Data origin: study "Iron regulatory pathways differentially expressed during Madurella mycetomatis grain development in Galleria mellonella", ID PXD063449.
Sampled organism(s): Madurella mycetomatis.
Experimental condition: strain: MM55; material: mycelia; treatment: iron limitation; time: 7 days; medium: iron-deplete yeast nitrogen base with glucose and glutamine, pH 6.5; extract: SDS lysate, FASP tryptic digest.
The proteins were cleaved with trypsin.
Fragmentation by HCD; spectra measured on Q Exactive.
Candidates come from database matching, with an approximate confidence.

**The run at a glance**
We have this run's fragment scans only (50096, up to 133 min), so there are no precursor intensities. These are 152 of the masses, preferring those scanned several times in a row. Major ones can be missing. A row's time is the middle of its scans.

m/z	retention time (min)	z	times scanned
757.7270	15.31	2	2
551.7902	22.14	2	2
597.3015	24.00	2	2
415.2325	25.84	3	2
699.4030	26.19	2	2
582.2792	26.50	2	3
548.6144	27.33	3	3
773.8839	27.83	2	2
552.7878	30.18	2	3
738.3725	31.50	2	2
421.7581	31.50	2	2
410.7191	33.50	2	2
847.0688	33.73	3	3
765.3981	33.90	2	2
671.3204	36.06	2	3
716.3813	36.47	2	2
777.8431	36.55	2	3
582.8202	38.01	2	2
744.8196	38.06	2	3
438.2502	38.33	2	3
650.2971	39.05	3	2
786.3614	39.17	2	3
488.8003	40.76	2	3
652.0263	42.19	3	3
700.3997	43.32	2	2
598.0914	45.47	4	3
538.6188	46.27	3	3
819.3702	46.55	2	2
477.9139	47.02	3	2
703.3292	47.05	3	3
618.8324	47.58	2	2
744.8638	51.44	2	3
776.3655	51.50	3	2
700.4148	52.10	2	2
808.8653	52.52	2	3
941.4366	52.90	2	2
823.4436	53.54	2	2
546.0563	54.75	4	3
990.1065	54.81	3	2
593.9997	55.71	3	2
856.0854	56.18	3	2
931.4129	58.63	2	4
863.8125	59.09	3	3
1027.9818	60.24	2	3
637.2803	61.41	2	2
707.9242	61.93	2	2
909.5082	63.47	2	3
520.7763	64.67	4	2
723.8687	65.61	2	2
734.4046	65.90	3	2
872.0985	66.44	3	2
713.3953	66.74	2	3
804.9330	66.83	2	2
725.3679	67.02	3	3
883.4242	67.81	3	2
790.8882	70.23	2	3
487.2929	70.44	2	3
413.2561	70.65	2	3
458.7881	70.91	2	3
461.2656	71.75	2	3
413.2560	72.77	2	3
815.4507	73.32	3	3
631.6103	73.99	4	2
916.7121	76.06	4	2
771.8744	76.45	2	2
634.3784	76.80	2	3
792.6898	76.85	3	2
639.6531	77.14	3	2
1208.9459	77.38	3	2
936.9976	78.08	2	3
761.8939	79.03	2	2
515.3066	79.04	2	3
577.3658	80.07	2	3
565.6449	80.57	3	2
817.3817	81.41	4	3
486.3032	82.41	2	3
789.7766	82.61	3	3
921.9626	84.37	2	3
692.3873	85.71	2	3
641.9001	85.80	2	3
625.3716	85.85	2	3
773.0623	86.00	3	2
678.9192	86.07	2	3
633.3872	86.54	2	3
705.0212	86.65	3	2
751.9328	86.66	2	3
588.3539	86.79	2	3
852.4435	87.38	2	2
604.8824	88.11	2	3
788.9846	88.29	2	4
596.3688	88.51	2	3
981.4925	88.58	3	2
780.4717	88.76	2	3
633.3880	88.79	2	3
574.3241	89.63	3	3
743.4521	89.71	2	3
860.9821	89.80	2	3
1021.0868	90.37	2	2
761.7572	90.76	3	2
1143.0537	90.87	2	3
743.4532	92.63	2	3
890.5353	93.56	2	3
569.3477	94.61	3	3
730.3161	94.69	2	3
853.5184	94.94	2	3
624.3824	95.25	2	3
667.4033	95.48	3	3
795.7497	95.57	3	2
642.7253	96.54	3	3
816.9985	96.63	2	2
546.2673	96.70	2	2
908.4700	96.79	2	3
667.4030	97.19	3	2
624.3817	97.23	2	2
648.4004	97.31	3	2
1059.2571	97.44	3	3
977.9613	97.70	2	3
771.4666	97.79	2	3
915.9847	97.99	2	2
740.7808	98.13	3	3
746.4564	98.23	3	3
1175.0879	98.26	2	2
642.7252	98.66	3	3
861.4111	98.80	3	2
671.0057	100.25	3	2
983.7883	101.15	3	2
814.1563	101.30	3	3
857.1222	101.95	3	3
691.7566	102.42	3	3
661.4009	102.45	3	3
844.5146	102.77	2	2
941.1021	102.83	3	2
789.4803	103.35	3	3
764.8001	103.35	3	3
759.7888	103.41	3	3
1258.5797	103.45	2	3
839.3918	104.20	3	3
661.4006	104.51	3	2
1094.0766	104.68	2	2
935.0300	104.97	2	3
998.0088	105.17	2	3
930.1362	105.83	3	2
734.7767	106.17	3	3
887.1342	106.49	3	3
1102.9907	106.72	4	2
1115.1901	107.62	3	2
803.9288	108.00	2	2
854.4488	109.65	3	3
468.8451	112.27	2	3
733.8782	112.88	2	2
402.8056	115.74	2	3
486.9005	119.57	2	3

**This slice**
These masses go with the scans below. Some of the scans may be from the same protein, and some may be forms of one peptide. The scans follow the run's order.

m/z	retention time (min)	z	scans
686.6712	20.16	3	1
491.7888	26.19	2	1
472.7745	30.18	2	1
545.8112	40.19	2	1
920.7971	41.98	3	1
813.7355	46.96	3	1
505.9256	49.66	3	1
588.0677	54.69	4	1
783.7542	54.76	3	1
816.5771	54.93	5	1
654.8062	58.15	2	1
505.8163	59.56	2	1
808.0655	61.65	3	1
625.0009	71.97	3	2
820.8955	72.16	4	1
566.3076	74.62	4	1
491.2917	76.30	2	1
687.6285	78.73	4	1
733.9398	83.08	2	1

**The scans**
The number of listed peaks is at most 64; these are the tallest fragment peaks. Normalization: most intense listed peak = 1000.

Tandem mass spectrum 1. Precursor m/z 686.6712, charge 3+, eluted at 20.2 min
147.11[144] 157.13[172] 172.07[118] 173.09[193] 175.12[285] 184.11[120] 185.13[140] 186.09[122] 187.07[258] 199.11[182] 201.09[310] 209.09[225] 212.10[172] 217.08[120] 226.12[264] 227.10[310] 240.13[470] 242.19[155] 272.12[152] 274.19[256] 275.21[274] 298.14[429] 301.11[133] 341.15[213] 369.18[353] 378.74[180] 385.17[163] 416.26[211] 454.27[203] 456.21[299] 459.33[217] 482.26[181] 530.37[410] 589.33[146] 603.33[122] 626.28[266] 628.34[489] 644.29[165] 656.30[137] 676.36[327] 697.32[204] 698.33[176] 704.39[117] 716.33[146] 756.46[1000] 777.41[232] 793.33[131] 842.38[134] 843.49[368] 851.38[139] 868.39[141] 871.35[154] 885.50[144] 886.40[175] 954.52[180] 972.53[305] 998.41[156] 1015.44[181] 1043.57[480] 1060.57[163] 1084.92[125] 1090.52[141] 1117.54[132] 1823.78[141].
Marked peaks:
147.11	y1 +K
275.21	y2 +K
459.33	y4 +AL
530.37	y5 +A
756.46	y7 +PE
378.74	y7(2+)
843.49	y8 +S
972.53	y9 +E
1043.57	y10 +A
644.29	b6
886.40	b9 +ANG
1015.44	b10 +E
954.52	y9-H2O
240.13	b2-H2O
298.14	b3-NH3
626.28	b6-H2O
697.32	b7-H2O
868.39	b9-H2O
998.41	b10-NH3
157.13	AL-CO internal
172.07	NG internal
173.09	EA-CO internal
185.13	AL internal
186.09	AN internal
187.07	GE internal
199.11	PE-CO internal
201.09	EA internal
209.09	PE-H2O internal
217.08	ES internal
227.10	PE internal
242.19	LK internal
272.12	EAA internal
301.11	NGE internal
369.18	PEAA internal
385.17	AESP internal
482.26	PEAAL internal
Top hit: EKGEEAANGEAESPEAALKK, 99%
Protein: GrpE protein homolog (MMYC01_202368, A0A175W936)

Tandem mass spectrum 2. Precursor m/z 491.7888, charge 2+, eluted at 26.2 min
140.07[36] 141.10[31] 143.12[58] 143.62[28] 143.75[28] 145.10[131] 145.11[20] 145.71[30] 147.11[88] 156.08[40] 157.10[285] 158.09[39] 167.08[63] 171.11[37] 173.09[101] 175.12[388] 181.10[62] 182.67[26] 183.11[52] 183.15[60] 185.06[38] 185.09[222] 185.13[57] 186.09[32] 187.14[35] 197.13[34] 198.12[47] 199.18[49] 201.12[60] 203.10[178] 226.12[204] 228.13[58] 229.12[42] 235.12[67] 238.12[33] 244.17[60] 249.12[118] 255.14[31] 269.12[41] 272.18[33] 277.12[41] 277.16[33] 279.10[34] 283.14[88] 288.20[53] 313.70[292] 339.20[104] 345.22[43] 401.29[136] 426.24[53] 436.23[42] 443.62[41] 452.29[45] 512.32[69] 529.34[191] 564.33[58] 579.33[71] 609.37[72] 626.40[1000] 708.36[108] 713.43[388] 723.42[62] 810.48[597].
Marked peaks:
175.12	y1 +R
288.20	y2 +I
401.29	y3 +L
529.34	y4 +Q
626.40	y5 +P
313.70	y5(2+)
713.43	y6 +S
810.48	y7 +P
173.09	b2 +AT
158.09	y1-NH3
512.32	y4-NH3
609.37	y5-NH3
145.10	a2
157.10	PS-CO internal
167.08	PS-H2O internal
185.09	PS internal
198.12	PQ-CO internal
226.12	PQ internal
339.20	PQL internal
452.29	PQLI internal
Top hit: ATPSPQLIR, 99%
Protein: alanine--glyoxylate transaminase (MMYC01_208242, A0A175VRX9)

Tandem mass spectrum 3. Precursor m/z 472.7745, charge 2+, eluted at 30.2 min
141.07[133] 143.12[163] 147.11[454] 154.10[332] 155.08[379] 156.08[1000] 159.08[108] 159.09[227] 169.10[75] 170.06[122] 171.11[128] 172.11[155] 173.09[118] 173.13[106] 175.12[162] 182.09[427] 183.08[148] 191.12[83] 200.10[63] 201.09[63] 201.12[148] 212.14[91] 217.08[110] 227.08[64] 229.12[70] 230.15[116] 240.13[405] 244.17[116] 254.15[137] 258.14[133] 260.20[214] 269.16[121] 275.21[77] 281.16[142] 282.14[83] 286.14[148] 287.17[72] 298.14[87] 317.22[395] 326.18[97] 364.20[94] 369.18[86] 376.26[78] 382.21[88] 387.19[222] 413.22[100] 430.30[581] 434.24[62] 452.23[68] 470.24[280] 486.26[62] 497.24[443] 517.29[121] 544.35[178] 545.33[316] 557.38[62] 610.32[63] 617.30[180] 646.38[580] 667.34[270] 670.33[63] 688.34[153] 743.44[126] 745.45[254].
Marked peaks:
147.11	y1 +K
260.20	y2 +L
317.22	y3 +G
430.30	y4 +L
545.33	y5 +D
646.38	y6 +T
745.45	y7 +V
200.10	b2 +QA
182.09	b2-H2O
183.08	b2-NH3
281.16	b3-H2O
282.14	b3-NH3
382.21	b4-H2O
497.24	b5-H2O
610.32	b6-H2O
667.34	b7-H2O
172.11	a2
286.14	DLG internal
387.19	AVTD internal
Top hit: QAVTDLGLK, 99%
Protein: alanine--glyoxylate transaminase (MMYC01_208242, A0A175VRX9)

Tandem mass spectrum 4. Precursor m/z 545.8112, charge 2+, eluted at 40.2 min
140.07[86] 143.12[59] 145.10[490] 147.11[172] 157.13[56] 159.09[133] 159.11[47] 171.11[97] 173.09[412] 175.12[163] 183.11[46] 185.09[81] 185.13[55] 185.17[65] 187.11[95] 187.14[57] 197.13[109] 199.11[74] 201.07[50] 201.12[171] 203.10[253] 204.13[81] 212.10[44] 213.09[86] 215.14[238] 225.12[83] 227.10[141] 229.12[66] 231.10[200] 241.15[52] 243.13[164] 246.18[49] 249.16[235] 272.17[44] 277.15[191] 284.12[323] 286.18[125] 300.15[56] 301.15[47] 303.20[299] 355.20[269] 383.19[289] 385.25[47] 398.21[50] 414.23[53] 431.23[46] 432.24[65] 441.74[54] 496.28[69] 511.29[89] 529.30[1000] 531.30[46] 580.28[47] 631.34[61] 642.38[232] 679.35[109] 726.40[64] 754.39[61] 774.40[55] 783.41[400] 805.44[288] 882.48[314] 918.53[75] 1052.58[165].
Marked peaks:
147.11	y1 +K
246.18	y2 +V
303.20	y3 +G
432.24	y4 +E
529.30	y5 +P
642.38	y6 +L
805.44	y7 +Y
918.53	y8 +I
173.09	b2 +TA
286.18	b3 +I
414.23	y4-H2O
511.29	y5-H2O
431.23	b4-H2O
145.10	a2
284.12	PEG internal
383.19	PEGV internal
Top hit: TAIYLPEGVK, 99%
Protein: alanine--glyoxylate transaminase (MMYC01_208242, A0A175VRX9)

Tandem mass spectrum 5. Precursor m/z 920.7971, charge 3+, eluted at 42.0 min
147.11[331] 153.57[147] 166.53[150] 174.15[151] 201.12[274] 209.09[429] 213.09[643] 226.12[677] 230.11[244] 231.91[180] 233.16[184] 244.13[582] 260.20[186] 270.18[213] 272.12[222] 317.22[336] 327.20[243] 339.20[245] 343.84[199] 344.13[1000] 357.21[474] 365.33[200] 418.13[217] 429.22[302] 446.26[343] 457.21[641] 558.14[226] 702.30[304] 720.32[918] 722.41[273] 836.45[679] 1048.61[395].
Marked peaks:
147.11	y1 +K
260.20	y2 +L
317.22	y3 +G
446.26	y4 +E
722.41	y6 +LY
836.45	y7 +N
1048.61	y9 +LV
244.13	b2 +DK
357.21	b3 +L
226.12	b2-H2O
339.20	b3-H2O
327.20	LVN internal
Top hit: DKLESEEKTEHQQELVNLYEGLK selected as M+1, 90%
Protein: GrpE protein homolog (MMYC01_202368, A0A175W936)

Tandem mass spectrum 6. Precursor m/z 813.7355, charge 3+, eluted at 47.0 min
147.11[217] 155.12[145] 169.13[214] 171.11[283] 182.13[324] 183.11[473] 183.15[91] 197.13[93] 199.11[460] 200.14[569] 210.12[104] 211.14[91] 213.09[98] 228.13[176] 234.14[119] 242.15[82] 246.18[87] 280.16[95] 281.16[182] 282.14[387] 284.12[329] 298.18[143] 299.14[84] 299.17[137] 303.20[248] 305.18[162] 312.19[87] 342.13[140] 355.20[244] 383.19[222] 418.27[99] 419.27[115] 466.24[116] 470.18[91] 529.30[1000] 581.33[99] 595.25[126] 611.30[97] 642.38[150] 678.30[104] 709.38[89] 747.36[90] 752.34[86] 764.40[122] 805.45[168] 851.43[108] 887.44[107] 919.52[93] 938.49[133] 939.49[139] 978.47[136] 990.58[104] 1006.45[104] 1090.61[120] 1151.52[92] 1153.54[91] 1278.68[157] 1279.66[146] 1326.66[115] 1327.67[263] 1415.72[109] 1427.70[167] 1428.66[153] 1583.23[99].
Compared with scan 4, this peptide measures about 1348.58 Da heavier. Recurring here: scan 4's y1, y2, y3, y5, y6 and y7.
Marked peaks:
147.11	y1 +K
246.18	y2 +V
303.20	y3 +G
529.30	y5 +PE
642.38	y6 +L
805.45	y7 +Y
1090.61	y10 +TAI
1278.68	y12 +GM
1415.72	y13 +H
978.47	y18(2+)
228.13	b2 +QV
299.17	b3 +A
210.12	b2-H2O
281.16	b3-H2O
282.14	b3-NH3
466.24	b5-H2O
1006.45	b10-H2O
752.34	b15-H2O(2+)
200.14	a2
242.15	VAA internal
284.12	PEG internal
342.13	PDE internal
383.19	PEGV internal
Top hit: QVAANPDEQAHGMTAIYLPEGVK, 99%
Protein: alanine--glyoxylate transaminase (MMYC01_208242, A0A175VRX9)

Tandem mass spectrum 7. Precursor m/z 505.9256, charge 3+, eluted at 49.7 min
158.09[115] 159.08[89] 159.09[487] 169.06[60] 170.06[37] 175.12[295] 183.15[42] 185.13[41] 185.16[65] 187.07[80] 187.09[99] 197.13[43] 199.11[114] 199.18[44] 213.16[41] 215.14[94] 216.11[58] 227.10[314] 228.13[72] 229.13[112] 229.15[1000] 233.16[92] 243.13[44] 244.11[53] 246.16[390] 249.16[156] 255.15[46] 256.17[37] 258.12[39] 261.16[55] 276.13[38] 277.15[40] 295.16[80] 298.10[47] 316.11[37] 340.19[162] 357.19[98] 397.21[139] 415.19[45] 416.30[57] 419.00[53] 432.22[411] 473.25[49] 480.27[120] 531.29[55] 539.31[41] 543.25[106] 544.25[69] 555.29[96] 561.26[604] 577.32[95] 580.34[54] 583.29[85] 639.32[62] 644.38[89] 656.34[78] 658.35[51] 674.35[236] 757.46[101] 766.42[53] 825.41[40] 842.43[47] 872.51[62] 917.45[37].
Marked peaks:
175.12	y1 +R
246.16	y2 +A
432.22	y4 +GE
561.26	y5 +E
674.35	y6 +L
917.45	y8 +GW
357.19	b3 +KMP
656.34	b6 +EIG
158.09	y1-NH3
229.13	y2-NH3
415.19	y4-NH3
543.25	y5-H2O
639.32	b6-NH3
159.08	EG-CO internal
169.06	EG-H2O internal
187.07	EG internal
199.11	PE-CO internal
215.14	EI-CO internal
216.11	GW-CO internal
227.10	PE internal
243.13	EI internal
244.11	GW internal
298.10	EGE-H2O internal
316.11	EGE internal
340.19	PEI internal
397.21	PEIG internal
583.29	PEIGW internal
159.09	imm(W)
Top hit: KMPEIGWLEGEAR, 99%
Protein: Puromycin N-acetyltransferase (MMYC01_209073, A0A175VXE8)

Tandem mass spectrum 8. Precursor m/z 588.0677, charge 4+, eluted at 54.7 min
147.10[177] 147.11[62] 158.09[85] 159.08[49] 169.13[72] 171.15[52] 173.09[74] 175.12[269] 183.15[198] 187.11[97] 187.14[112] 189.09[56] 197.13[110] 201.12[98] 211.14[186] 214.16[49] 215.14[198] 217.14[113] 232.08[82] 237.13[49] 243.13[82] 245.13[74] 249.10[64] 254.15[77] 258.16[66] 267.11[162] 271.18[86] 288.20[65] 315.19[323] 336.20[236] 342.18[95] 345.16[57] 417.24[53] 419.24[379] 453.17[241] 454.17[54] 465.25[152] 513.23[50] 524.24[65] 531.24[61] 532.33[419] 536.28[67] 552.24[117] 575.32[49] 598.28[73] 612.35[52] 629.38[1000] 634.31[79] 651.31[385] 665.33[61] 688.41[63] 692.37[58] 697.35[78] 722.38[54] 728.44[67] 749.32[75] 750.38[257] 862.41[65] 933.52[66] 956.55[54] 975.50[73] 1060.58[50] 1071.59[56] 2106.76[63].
Marked peaks:
175.12	y1 +R
288.20	y2 +I
419.24	y3 +M
532.33	y4 +L
629.38	y5 +P
315.19	y5(2+)
728.44	y6 +V
1071.59	y9 +DVE
336.20	b3 +VVH
465.25	b4 +E
536.28	b5 +A
651.31	b6 +D
750.38	b7 +V
697.35	b13(2+)
158.09	y1-NH3
271.18	y2-NH3
612.35	y5-NH3
171.15	a2
722.38	a7
159.08	GT internal
169.13	VP-CO internal
183.15	PL-CO internal
197.13	VP internal
211.14	PL internal
217.14	LM-CO internal
237.13	VH internal
245.13	LM internal
249.10	HE-H2O internal
267.11	HE internal
342.18	PLM internal
453.17	HEAD internal
Top hit: VVHEADVLGTEKDVEVPLMIR, 99%
Protein: Puromycin N-acetyltransferase (MMYC01_209073, A0A175VXE8)

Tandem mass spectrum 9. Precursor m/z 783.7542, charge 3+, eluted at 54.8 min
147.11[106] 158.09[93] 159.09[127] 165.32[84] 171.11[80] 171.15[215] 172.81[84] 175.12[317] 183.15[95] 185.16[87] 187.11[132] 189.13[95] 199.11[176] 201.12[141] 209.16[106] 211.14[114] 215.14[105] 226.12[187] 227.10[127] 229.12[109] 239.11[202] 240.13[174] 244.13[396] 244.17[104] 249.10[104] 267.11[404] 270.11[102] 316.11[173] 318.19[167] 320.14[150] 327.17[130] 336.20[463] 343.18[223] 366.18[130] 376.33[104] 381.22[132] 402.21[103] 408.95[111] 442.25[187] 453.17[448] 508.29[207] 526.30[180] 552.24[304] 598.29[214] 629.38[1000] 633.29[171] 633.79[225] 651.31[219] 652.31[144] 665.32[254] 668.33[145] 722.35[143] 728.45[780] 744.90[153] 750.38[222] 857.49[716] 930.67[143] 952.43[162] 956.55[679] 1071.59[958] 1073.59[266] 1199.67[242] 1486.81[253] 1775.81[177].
Same neutral mass as scan 8, in a different charge state and at about the same time. The peaks in common include that scan's b3, b6, b7, y1, y5, y6 and y9.
Marked peaks:
175.12	y1 +R
629.38	y5
728.45	y6 +V
857.49	y7 +E
956.55	y8 +V
1071.59	y9 +D
1199.67	y10 +K
1486.81	y13 +GTE
336.20	b3 +VVH
651.31	b6 +EAD
750.38	b7 +V
158.09	y1-NH3
402.21	y3-NH3
318.19	b3-H2O
633.29	b6-H2O
171.15	a2
171.11	LG internal
183.15	PL-CO internal
201.12	VE-CO internal
211.14	PL internal
229.12	VE internal
239.11	HE-CO internal
244.13	KD internal
249.10	HE-H2O internal
267.11	HE internal
316.11	EAD internal
366.18	VHE internal
453.17	HEAD internal
Top hit: VVHEADVLGTEKDVEVPLMIR, 99%
Protein: Puromycin N-acetyltransferase (MMYC01_209073, A0A175VXE8)

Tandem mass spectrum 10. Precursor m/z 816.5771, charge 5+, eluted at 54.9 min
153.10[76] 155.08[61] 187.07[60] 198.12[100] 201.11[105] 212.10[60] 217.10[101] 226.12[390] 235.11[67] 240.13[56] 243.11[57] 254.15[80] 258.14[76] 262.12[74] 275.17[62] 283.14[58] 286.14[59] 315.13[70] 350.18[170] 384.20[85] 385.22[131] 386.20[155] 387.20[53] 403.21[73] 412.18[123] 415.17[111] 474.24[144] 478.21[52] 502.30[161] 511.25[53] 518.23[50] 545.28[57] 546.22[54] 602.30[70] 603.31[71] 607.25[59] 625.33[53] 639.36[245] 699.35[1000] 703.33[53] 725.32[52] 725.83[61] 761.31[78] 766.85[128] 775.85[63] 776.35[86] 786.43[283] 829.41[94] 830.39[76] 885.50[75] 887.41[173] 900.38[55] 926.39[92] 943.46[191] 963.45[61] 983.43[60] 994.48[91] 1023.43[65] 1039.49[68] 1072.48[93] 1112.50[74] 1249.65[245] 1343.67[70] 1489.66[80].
Marked peaks:
275.17	y2 +QK
502.30	y4 +VQ
639.36	y5 +H
786.43	y6 +F
885.50	y7 +V
1343.67	y11
829.41	y14(2+) +ADK
943.46	y16(2+) +PM
258.14	y2-NH3
385.22	y3-H2O
386.20	y3-NH3
235.11	a2
283.14	PQG internal
286.14	GEV internal
315.13	QGE internal
412.18	PQGE internal
415.17	PMAD internal
478.21	PNEH internal
607.25	PNEHE internal
Top hit: FDPQGEVFNPNEHEATFMTPMADKENNTVFHVQQK selected as M+2, 55%; else anything else, 45%
Protein: GrpE protein homolog (MMYC01_202368, A0A175W936), if the peptide is right

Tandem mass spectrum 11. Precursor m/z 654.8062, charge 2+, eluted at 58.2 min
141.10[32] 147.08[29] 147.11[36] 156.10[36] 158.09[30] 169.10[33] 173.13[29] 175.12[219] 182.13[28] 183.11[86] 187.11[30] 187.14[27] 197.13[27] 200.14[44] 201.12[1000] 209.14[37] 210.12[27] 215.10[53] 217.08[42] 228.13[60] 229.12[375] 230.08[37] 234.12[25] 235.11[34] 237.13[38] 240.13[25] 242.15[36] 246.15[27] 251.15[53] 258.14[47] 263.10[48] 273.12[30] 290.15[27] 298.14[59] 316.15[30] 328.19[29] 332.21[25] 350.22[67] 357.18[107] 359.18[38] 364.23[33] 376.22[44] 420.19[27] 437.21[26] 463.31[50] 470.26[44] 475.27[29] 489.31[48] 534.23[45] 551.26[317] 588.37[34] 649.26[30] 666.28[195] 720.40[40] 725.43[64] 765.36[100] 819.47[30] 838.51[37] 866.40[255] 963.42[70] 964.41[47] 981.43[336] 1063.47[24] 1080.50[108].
Marked peaks:
175.12	y1 +R
290.15	y2 +D
437.21	y3 +F
551.26	y4 +N
666.28	y5 +D
765.36	y6 +V
866.40	y7 +T
981.43	y8 +D
1080.50	y9 +V
229.12	b2 +DL
328.19	b3 +V
158.09	y1-NH3
273.12	y2-NH3
420.19	y3-NH3
534.23	y4-NH3
649.26	y5-NH3
963.42	y8-H2O
964.41	y8-NH3
1063.47	y9-NH3
201.12	a2
187.11	VD-CO internal
215.10	VD internal
217.08	DT internal
230.08	DN internal
235.11	FD-CO internal
263.10	FD internal
298.14	VDT-H2O internal
316.15	VDT internal
Top hit: DLVDTVDNFDR, 99%
Protein: GrpE protein homolog (MMYC01_202368, A0A175W936)
Probable second peptide in the scan: DLQILHVITQK, 2+, precursor 654.39. Ions: y1 147.11, b3 357.18, y3 376.22, b4 470.26, y4 489.31, y5 588.37, b6 720.40, y6 725.43, b7 819.47, y7 838.51

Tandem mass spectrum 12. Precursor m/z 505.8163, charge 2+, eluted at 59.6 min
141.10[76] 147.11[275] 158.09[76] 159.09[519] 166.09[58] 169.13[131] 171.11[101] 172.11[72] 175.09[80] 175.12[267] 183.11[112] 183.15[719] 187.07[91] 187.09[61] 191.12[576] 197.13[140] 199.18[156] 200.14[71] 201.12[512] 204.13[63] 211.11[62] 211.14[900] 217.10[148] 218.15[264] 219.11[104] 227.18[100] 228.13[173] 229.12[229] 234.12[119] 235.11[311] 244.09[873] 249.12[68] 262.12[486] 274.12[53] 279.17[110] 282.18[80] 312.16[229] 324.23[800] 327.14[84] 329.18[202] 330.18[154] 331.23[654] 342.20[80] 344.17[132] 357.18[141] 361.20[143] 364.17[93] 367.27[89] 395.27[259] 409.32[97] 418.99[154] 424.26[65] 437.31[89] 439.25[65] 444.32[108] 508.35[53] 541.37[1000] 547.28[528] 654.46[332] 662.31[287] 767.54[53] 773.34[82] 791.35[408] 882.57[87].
Marked peaks:
147.11	y1 +K
218.15	y2 +A
331.23	y3 +L
444.32	y4 +I
541.37	y5 +P
654.46	y6 +L
767.54	y7 +L
882.57	y8 +D
244.09	b3 +GAD
357.18	b4 +L
200.14	y2-H2O
201.12	y2-NH3
329.18	a4
324.23	LLP internal
342.20	DLL internal
395.27	PILA internal
437.31	LLPI internal
439.25	DLLP internal
Top hit: GADLLPILAK, 99%
Protein: alanine--glyoxylate transaminase (MMYC01_208242, A0A175VRX9)

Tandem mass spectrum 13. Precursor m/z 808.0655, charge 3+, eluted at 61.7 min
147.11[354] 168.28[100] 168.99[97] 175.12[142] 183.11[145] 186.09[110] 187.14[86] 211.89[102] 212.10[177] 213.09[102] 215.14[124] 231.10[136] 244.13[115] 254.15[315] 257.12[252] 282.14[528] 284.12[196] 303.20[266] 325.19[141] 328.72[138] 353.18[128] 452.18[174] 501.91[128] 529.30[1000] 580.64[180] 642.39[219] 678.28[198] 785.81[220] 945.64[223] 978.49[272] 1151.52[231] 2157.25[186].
Compared with scan 6, this peptide measures about 17.01 Da lighter. The peaks in common include scan 6's y1, y3, y5, y6 and y18(2+).
Marked peaks:
147.11	y1 +K
303.20	y3 +GV
529.30	y5 +PE
642.39	y6 +L
978.49	y18(2+)
282.14	b3 +[Gln->pyro-Glu]-QVA
353.18	b4 +A
183.11	a2
254.15	a3
325.19	a4
186.09	AN internal
212.10	NP internal
213.09	PD internal
257.12	AAN internal
284.12	PEG internal
Top hit: [Gln->pyro-Glu]-QVAANPDEQAHGMTAIYLPEGVK, 90%
Protein: alanine--glyoxylate transaminase (MMYC01_208242, A0A175VRX9)

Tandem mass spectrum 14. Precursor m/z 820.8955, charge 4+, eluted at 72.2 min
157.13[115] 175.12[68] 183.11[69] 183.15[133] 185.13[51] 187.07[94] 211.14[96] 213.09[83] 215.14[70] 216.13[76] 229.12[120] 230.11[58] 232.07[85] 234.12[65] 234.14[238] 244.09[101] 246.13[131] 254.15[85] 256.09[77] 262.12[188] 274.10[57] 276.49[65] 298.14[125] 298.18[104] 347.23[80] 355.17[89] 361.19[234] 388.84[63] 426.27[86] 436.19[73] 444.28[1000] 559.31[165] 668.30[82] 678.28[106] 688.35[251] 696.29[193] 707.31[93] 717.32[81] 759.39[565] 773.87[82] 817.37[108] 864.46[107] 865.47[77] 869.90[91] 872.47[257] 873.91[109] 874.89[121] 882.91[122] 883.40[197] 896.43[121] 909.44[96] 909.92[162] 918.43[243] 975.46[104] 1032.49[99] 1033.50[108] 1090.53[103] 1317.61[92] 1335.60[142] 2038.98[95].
Marked peaks: no ion series assigned
Top hit: no confident match

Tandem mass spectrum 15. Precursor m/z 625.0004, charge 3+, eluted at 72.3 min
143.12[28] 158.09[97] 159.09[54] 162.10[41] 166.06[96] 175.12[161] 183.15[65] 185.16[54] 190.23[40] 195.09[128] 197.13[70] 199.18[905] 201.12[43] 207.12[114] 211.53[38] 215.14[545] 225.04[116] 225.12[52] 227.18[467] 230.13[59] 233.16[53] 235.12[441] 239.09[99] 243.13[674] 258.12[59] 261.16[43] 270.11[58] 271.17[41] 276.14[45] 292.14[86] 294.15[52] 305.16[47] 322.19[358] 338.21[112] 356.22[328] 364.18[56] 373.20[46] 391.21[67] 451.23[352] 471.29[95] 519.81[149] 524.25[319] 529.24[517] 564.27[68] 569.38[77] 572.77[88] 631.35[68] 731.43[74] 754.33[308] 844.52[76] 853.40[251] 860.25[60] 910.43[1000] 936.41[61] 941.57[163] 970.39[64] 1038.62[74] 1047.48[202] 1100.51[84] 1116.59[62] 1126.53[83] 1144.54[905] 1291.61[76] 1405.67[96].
Marked peaks:
175.12	y1 +R
322.19	y2 +F
451.23	y3 +E
754.33	y6 +TSD
853.40	y7 +V
910.43	y8 +G
1047.48	y9 +H
524.25	y9(2+)
1144.54	y10 +P
572.77	y10(2+)
1291.61	y11 +F
227.18	b2 +LL
356.22	b3 +E
158.09	y1-NH3
305.16	y2-NH3
1126.53	y10-H2O
338.21	b3-H2O
199.18	a2
195.09	HG internal
201.12	VT internal
207.12	PH-CO internal
215.14	LE-CO internal
225.12	LE-H2O internal
233.16	LF-CO internal
235.12	PH internal
243.13	LE internal
261.16	LF internal
292.14	PHG internal
294.15	HGV internal
391.21	PHGV internal
Top hit: LLEILFPHGVTSDEFR, 99%
Protein: Puromycin N-acetyltransferase (MMYC01_209073, A0A175VXE8)

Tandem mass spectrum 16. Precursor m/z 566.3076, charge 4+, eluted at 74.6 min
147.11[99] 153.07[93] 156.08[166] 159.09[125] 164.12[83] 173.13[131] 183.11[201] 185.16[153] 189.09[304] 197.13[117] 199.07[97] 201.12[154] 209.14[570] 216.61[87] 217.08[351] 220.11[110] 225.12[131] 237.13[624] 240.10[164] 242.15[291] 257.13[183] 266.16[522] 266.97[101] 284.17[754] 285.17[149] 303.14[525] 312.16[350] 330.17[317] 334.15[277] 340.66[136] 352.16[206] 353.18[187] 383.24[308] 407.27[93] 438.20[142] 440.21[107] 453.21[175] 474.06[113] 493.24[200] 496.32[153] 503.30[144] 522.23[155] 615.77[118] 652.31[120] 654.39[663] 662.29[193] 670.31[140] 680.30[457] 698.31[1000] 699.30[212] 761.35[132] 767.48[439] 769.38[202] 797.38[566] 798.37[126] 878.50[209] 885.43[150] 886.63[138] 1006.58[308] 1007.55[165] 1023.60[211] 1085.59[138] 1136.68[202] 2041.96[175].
Marked peaks:
147.11	y1 +K
284.17	y2 +H
383.24	y3 +V
496.32	y4 +L
654.39	y6 +SA
767.48	y7 +L
1023.60	y9 +QQ
1136.68	y10 +L
237.13	b2 +HV
352.16	b3 +D
453.21	b4 +T
698.31	b7 +STG
797.38	b8 +V
266.16	y2-H2O
878.50	y8-NH3
1006.58	y9-NH3
503.30	y9-H2O(2+)
334.15	b3-H2O
522.23	b5-H2O
680.30	b7-H2O
340.66	b7-H2O(2+)
209.14	a2
670.31	a7
769.38	a8
173.13	LS-CO internal
183.11	LS-H2O internal
189.09	TS internal
199.07	DT-H2O internal
201.12	LS internal
217.08	DT internal
242.15	LQ internal
257.13	QQ internal
312.16	LSE-H2O internal
330.17	LSE internal
Top hit: HVDTSTGVLSELQQLSALVHK, 99%
Protein: alanine--glyoxylate transaminase (MMYC01_208242, A0A175VRX9)

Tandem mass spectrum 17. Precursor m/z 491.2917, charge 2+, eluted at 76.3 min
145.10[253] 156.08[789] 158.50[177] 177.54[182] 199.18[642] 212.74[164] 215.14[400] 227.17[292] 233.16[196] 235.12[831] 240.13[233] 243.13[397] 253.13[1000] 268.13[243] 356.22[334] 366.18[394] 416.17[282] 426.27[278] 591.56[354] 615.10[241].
Compared with scan 15, this peptide measures about 891.41 Da lighter. Shared peaks include scan 15's b2 and b3. Moved by the same mass: scan 15's y9 to 156.08 (y1 here), y10 to 253.13 (y2 here).
Marked peaks:
156.08	y1 +H
253.13	y2 +P
227.17	b2 +LL
356.22	b3 +E
235.12	y2-H2O
199.18	a2
Top hit: LLEILFPH, 95%
Protein: Puromycin N-acetyltransferase (MMYC01_209073, A0A175VXE8)

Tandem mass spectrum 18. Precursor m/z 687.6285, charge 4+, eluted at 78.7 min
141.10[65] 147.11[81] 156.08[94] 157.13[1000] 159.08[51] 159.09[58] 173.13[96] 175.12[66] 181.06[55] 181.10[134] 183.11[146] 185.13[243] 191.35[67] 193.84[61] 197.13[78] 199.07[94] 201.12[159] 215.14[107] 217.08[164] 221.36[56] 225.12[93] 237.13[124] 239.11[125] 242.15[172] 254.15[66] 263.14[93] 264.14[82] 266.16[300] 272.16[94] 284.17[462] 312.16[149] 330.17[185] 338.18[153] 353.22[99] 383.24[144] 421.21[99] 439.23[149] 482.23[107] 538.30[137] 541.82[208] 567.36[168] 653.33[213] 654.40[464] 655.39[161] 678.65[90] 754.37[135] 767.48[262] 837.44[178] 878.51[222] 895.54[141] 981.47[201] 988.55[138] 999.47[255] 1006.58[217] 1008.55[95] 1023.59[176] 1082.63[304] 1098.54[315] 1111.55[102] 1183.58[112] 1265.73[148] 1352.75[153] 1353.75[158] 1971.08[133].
Compared with scan 16, the neutral mass is about 485.28 Da heavier. Shared peaks include scan 16's y1, y2, y3, y6, y7 and y9. Moved by the same mass: that scan's b3 to 837.44 (b8 here).
Marked peaks:
147.11	y1 +K
284.17	y2 +H
383.24	y3 +V
567.36	y5 +AL
654.40	y6 +S
767.48	y7 +L
895.54	y8 +Q
1023.59	y9 +Q
1265.73	y11 +EL
1352.75	y12 +S
185.13	b2 +AI
837.44	b8
266.16	y2-H2O
878.51	y8-NH3
1006.58	y9-NH3
157.13	a2
254.15	LSA-H2O internal
272.16	LSA internal
312.16	LSE-H2O internal
330.17	LSE internal
338.18	VTH internal
439.23	TVTH internal
1353.75	y12+i
Top hit: AITVTHVDTSTGVLSELQQLSALVHK, 99%
Protein: alanine--glyoxylate transaminase (MMYC01_208242, A0A175VRX9)

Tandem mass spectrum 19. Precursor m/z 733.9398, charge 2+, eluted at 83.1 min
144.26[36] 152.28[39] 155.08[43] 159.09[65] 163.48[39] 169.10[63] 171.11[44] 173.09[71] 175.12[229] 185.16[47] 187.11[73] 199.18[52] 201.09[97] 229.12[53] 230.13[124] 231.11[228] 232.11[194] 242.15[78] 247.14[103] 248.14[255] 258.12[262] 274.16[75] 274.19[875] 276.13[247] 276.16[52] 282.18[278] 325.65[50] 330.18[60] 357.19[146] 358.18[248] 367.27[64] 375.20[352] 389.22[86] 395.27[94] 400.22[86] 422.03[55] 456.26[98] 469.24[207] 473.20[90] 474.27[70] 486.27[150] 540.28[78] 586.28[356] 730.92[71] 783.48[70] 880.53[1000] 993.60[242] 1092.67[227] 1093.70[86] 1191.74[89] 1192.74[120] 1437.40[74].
Marked peaks:
175.12	y1 +R
274.19	y2 +V
389.22	y3 +D
486.27	y4 +P
783.48	y7 +ALI
880.53	y8 +P
993.60	y9 +L
1092.67	y10 +V
1191.74	y11 +V
276.13	b2 +QF
375.20	b3 +V
474.27	b4 +V
469.24	y4-NH3
258.12	b2-H2O
357.19	b3-H2O
358.18	b3-NH3
456.26	b4-H2O
248.14	a2
169.10	PA internal
247.14	FV internal
282.18	LPA internal
395.27	LPAL internal
1192.74	y11+i
Top hit: QFVVLPALIPDVR, 99%
Protein: Puromycin N-acetyltransferase (MMYC01_209073, A0A175VXE8)

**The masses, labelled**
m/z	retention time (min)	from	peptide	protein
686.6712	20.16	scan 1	EKGEEAANGEAESPEAALKK	GrpE protein homolog (A0A175W936)
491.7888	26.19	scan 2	ATPSPQLIR	alanine--glyoxylate transaminase (A0A175VRX9)
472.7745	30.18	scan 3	QAVTDLGLK	alanine--glyoxylate transaminase (A0A175VRX9)
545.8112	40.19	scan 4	TAIYLPEGVK	alanine--glyoxylate transaminase (A0A175VRX9)
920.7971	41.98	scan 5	DKLESEEKTEHQQELVNLYEGLK selected as M+1	GrpE protein homolog (A0A175W936)
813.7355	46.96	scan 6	QVAANPDEQAHGMTAIYLPEGVK	alanine--glyoxylate transaminase (A0A175VRX9)
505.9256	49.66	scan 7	KMPEIGWLEGEAR	Puromycin N-acetyltransferase (A0A175VXE8)
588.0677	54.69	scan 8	VVHEADVLGTEKDVEVPLMIR	Puromycin N-acetyltransferase (A0A175VXE8)
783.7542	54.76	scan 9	VVHEADVLGTEKDVEVPLMIR	Puromycin N-acetyltransferase (A0A175VXE8)
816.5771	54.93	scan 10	FDPQGEVFNPNEHEATFMTPMADKENNTVFHVQQK selected as M+2 (uncertain)	GrpE protein homolog (A0A175W936), if the peptide is right
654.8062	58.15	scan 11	DLVDTVDNFDR	GrpE protein homolog (A0A175W936)
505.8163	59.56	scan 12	GADLLPILAK	alanine--glyoxylate transaminase (A0A175VRX9)
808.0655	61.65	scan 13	[Gln->pyro-Glu]-QVAANPDEQAHGMTAIYLPEGVK	alanine--glyoxylate transaminase (A0A175VRX9)
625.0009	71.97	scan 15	LLEILFPHGVTSDEFR	Puromycin N-acetyltransferase (A0A175VXE8)
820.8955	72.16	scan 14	no label	-
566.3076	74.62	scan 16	HVDTSTGVLSELQQLSALVHK	alanine--glyoxylate transaminase (A0A175VRX9)
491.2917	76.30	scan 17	LLEILFPH	Puromycin N-acetyltransferase (A0A175VXE8)
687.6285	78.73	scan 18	AITVTHVDTSTGVLSELQQLSALVHK	alanine--glyoxylate transaminase (A0A175VRX9)
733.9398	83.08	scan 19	QFVVLPALIPDVR	Puromycin N-acetyltransferase (A0A175VXE8)

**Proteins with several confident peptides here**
- Scans 1, 5 and 11: 3 peptides of GrpE protein homolog (MMYC01_202368, A0A175W936). These scans cover residues 65-84, 132-142 and 150-172 of its 244 residues. Scan 10 may belong here too.
- Scans 2, 3, 4, 6, 12, 13, 16 and 18: 7 peptides of alanine--glyoxylate transaminase (MMYC01_208242, A0A175VRX9). These scans cover residues 213-238, 328-336 and 366-407 of its 461 residues.
- Scans 7, 8, 9, 15, 17 and 19: 5 peptides of Puromycin N-acetyltransferase (MMYC01_209073, A0A175VXE8). These scans cover residues 2-14, 33-48, 97-109 and 195-215 of its 258 residues.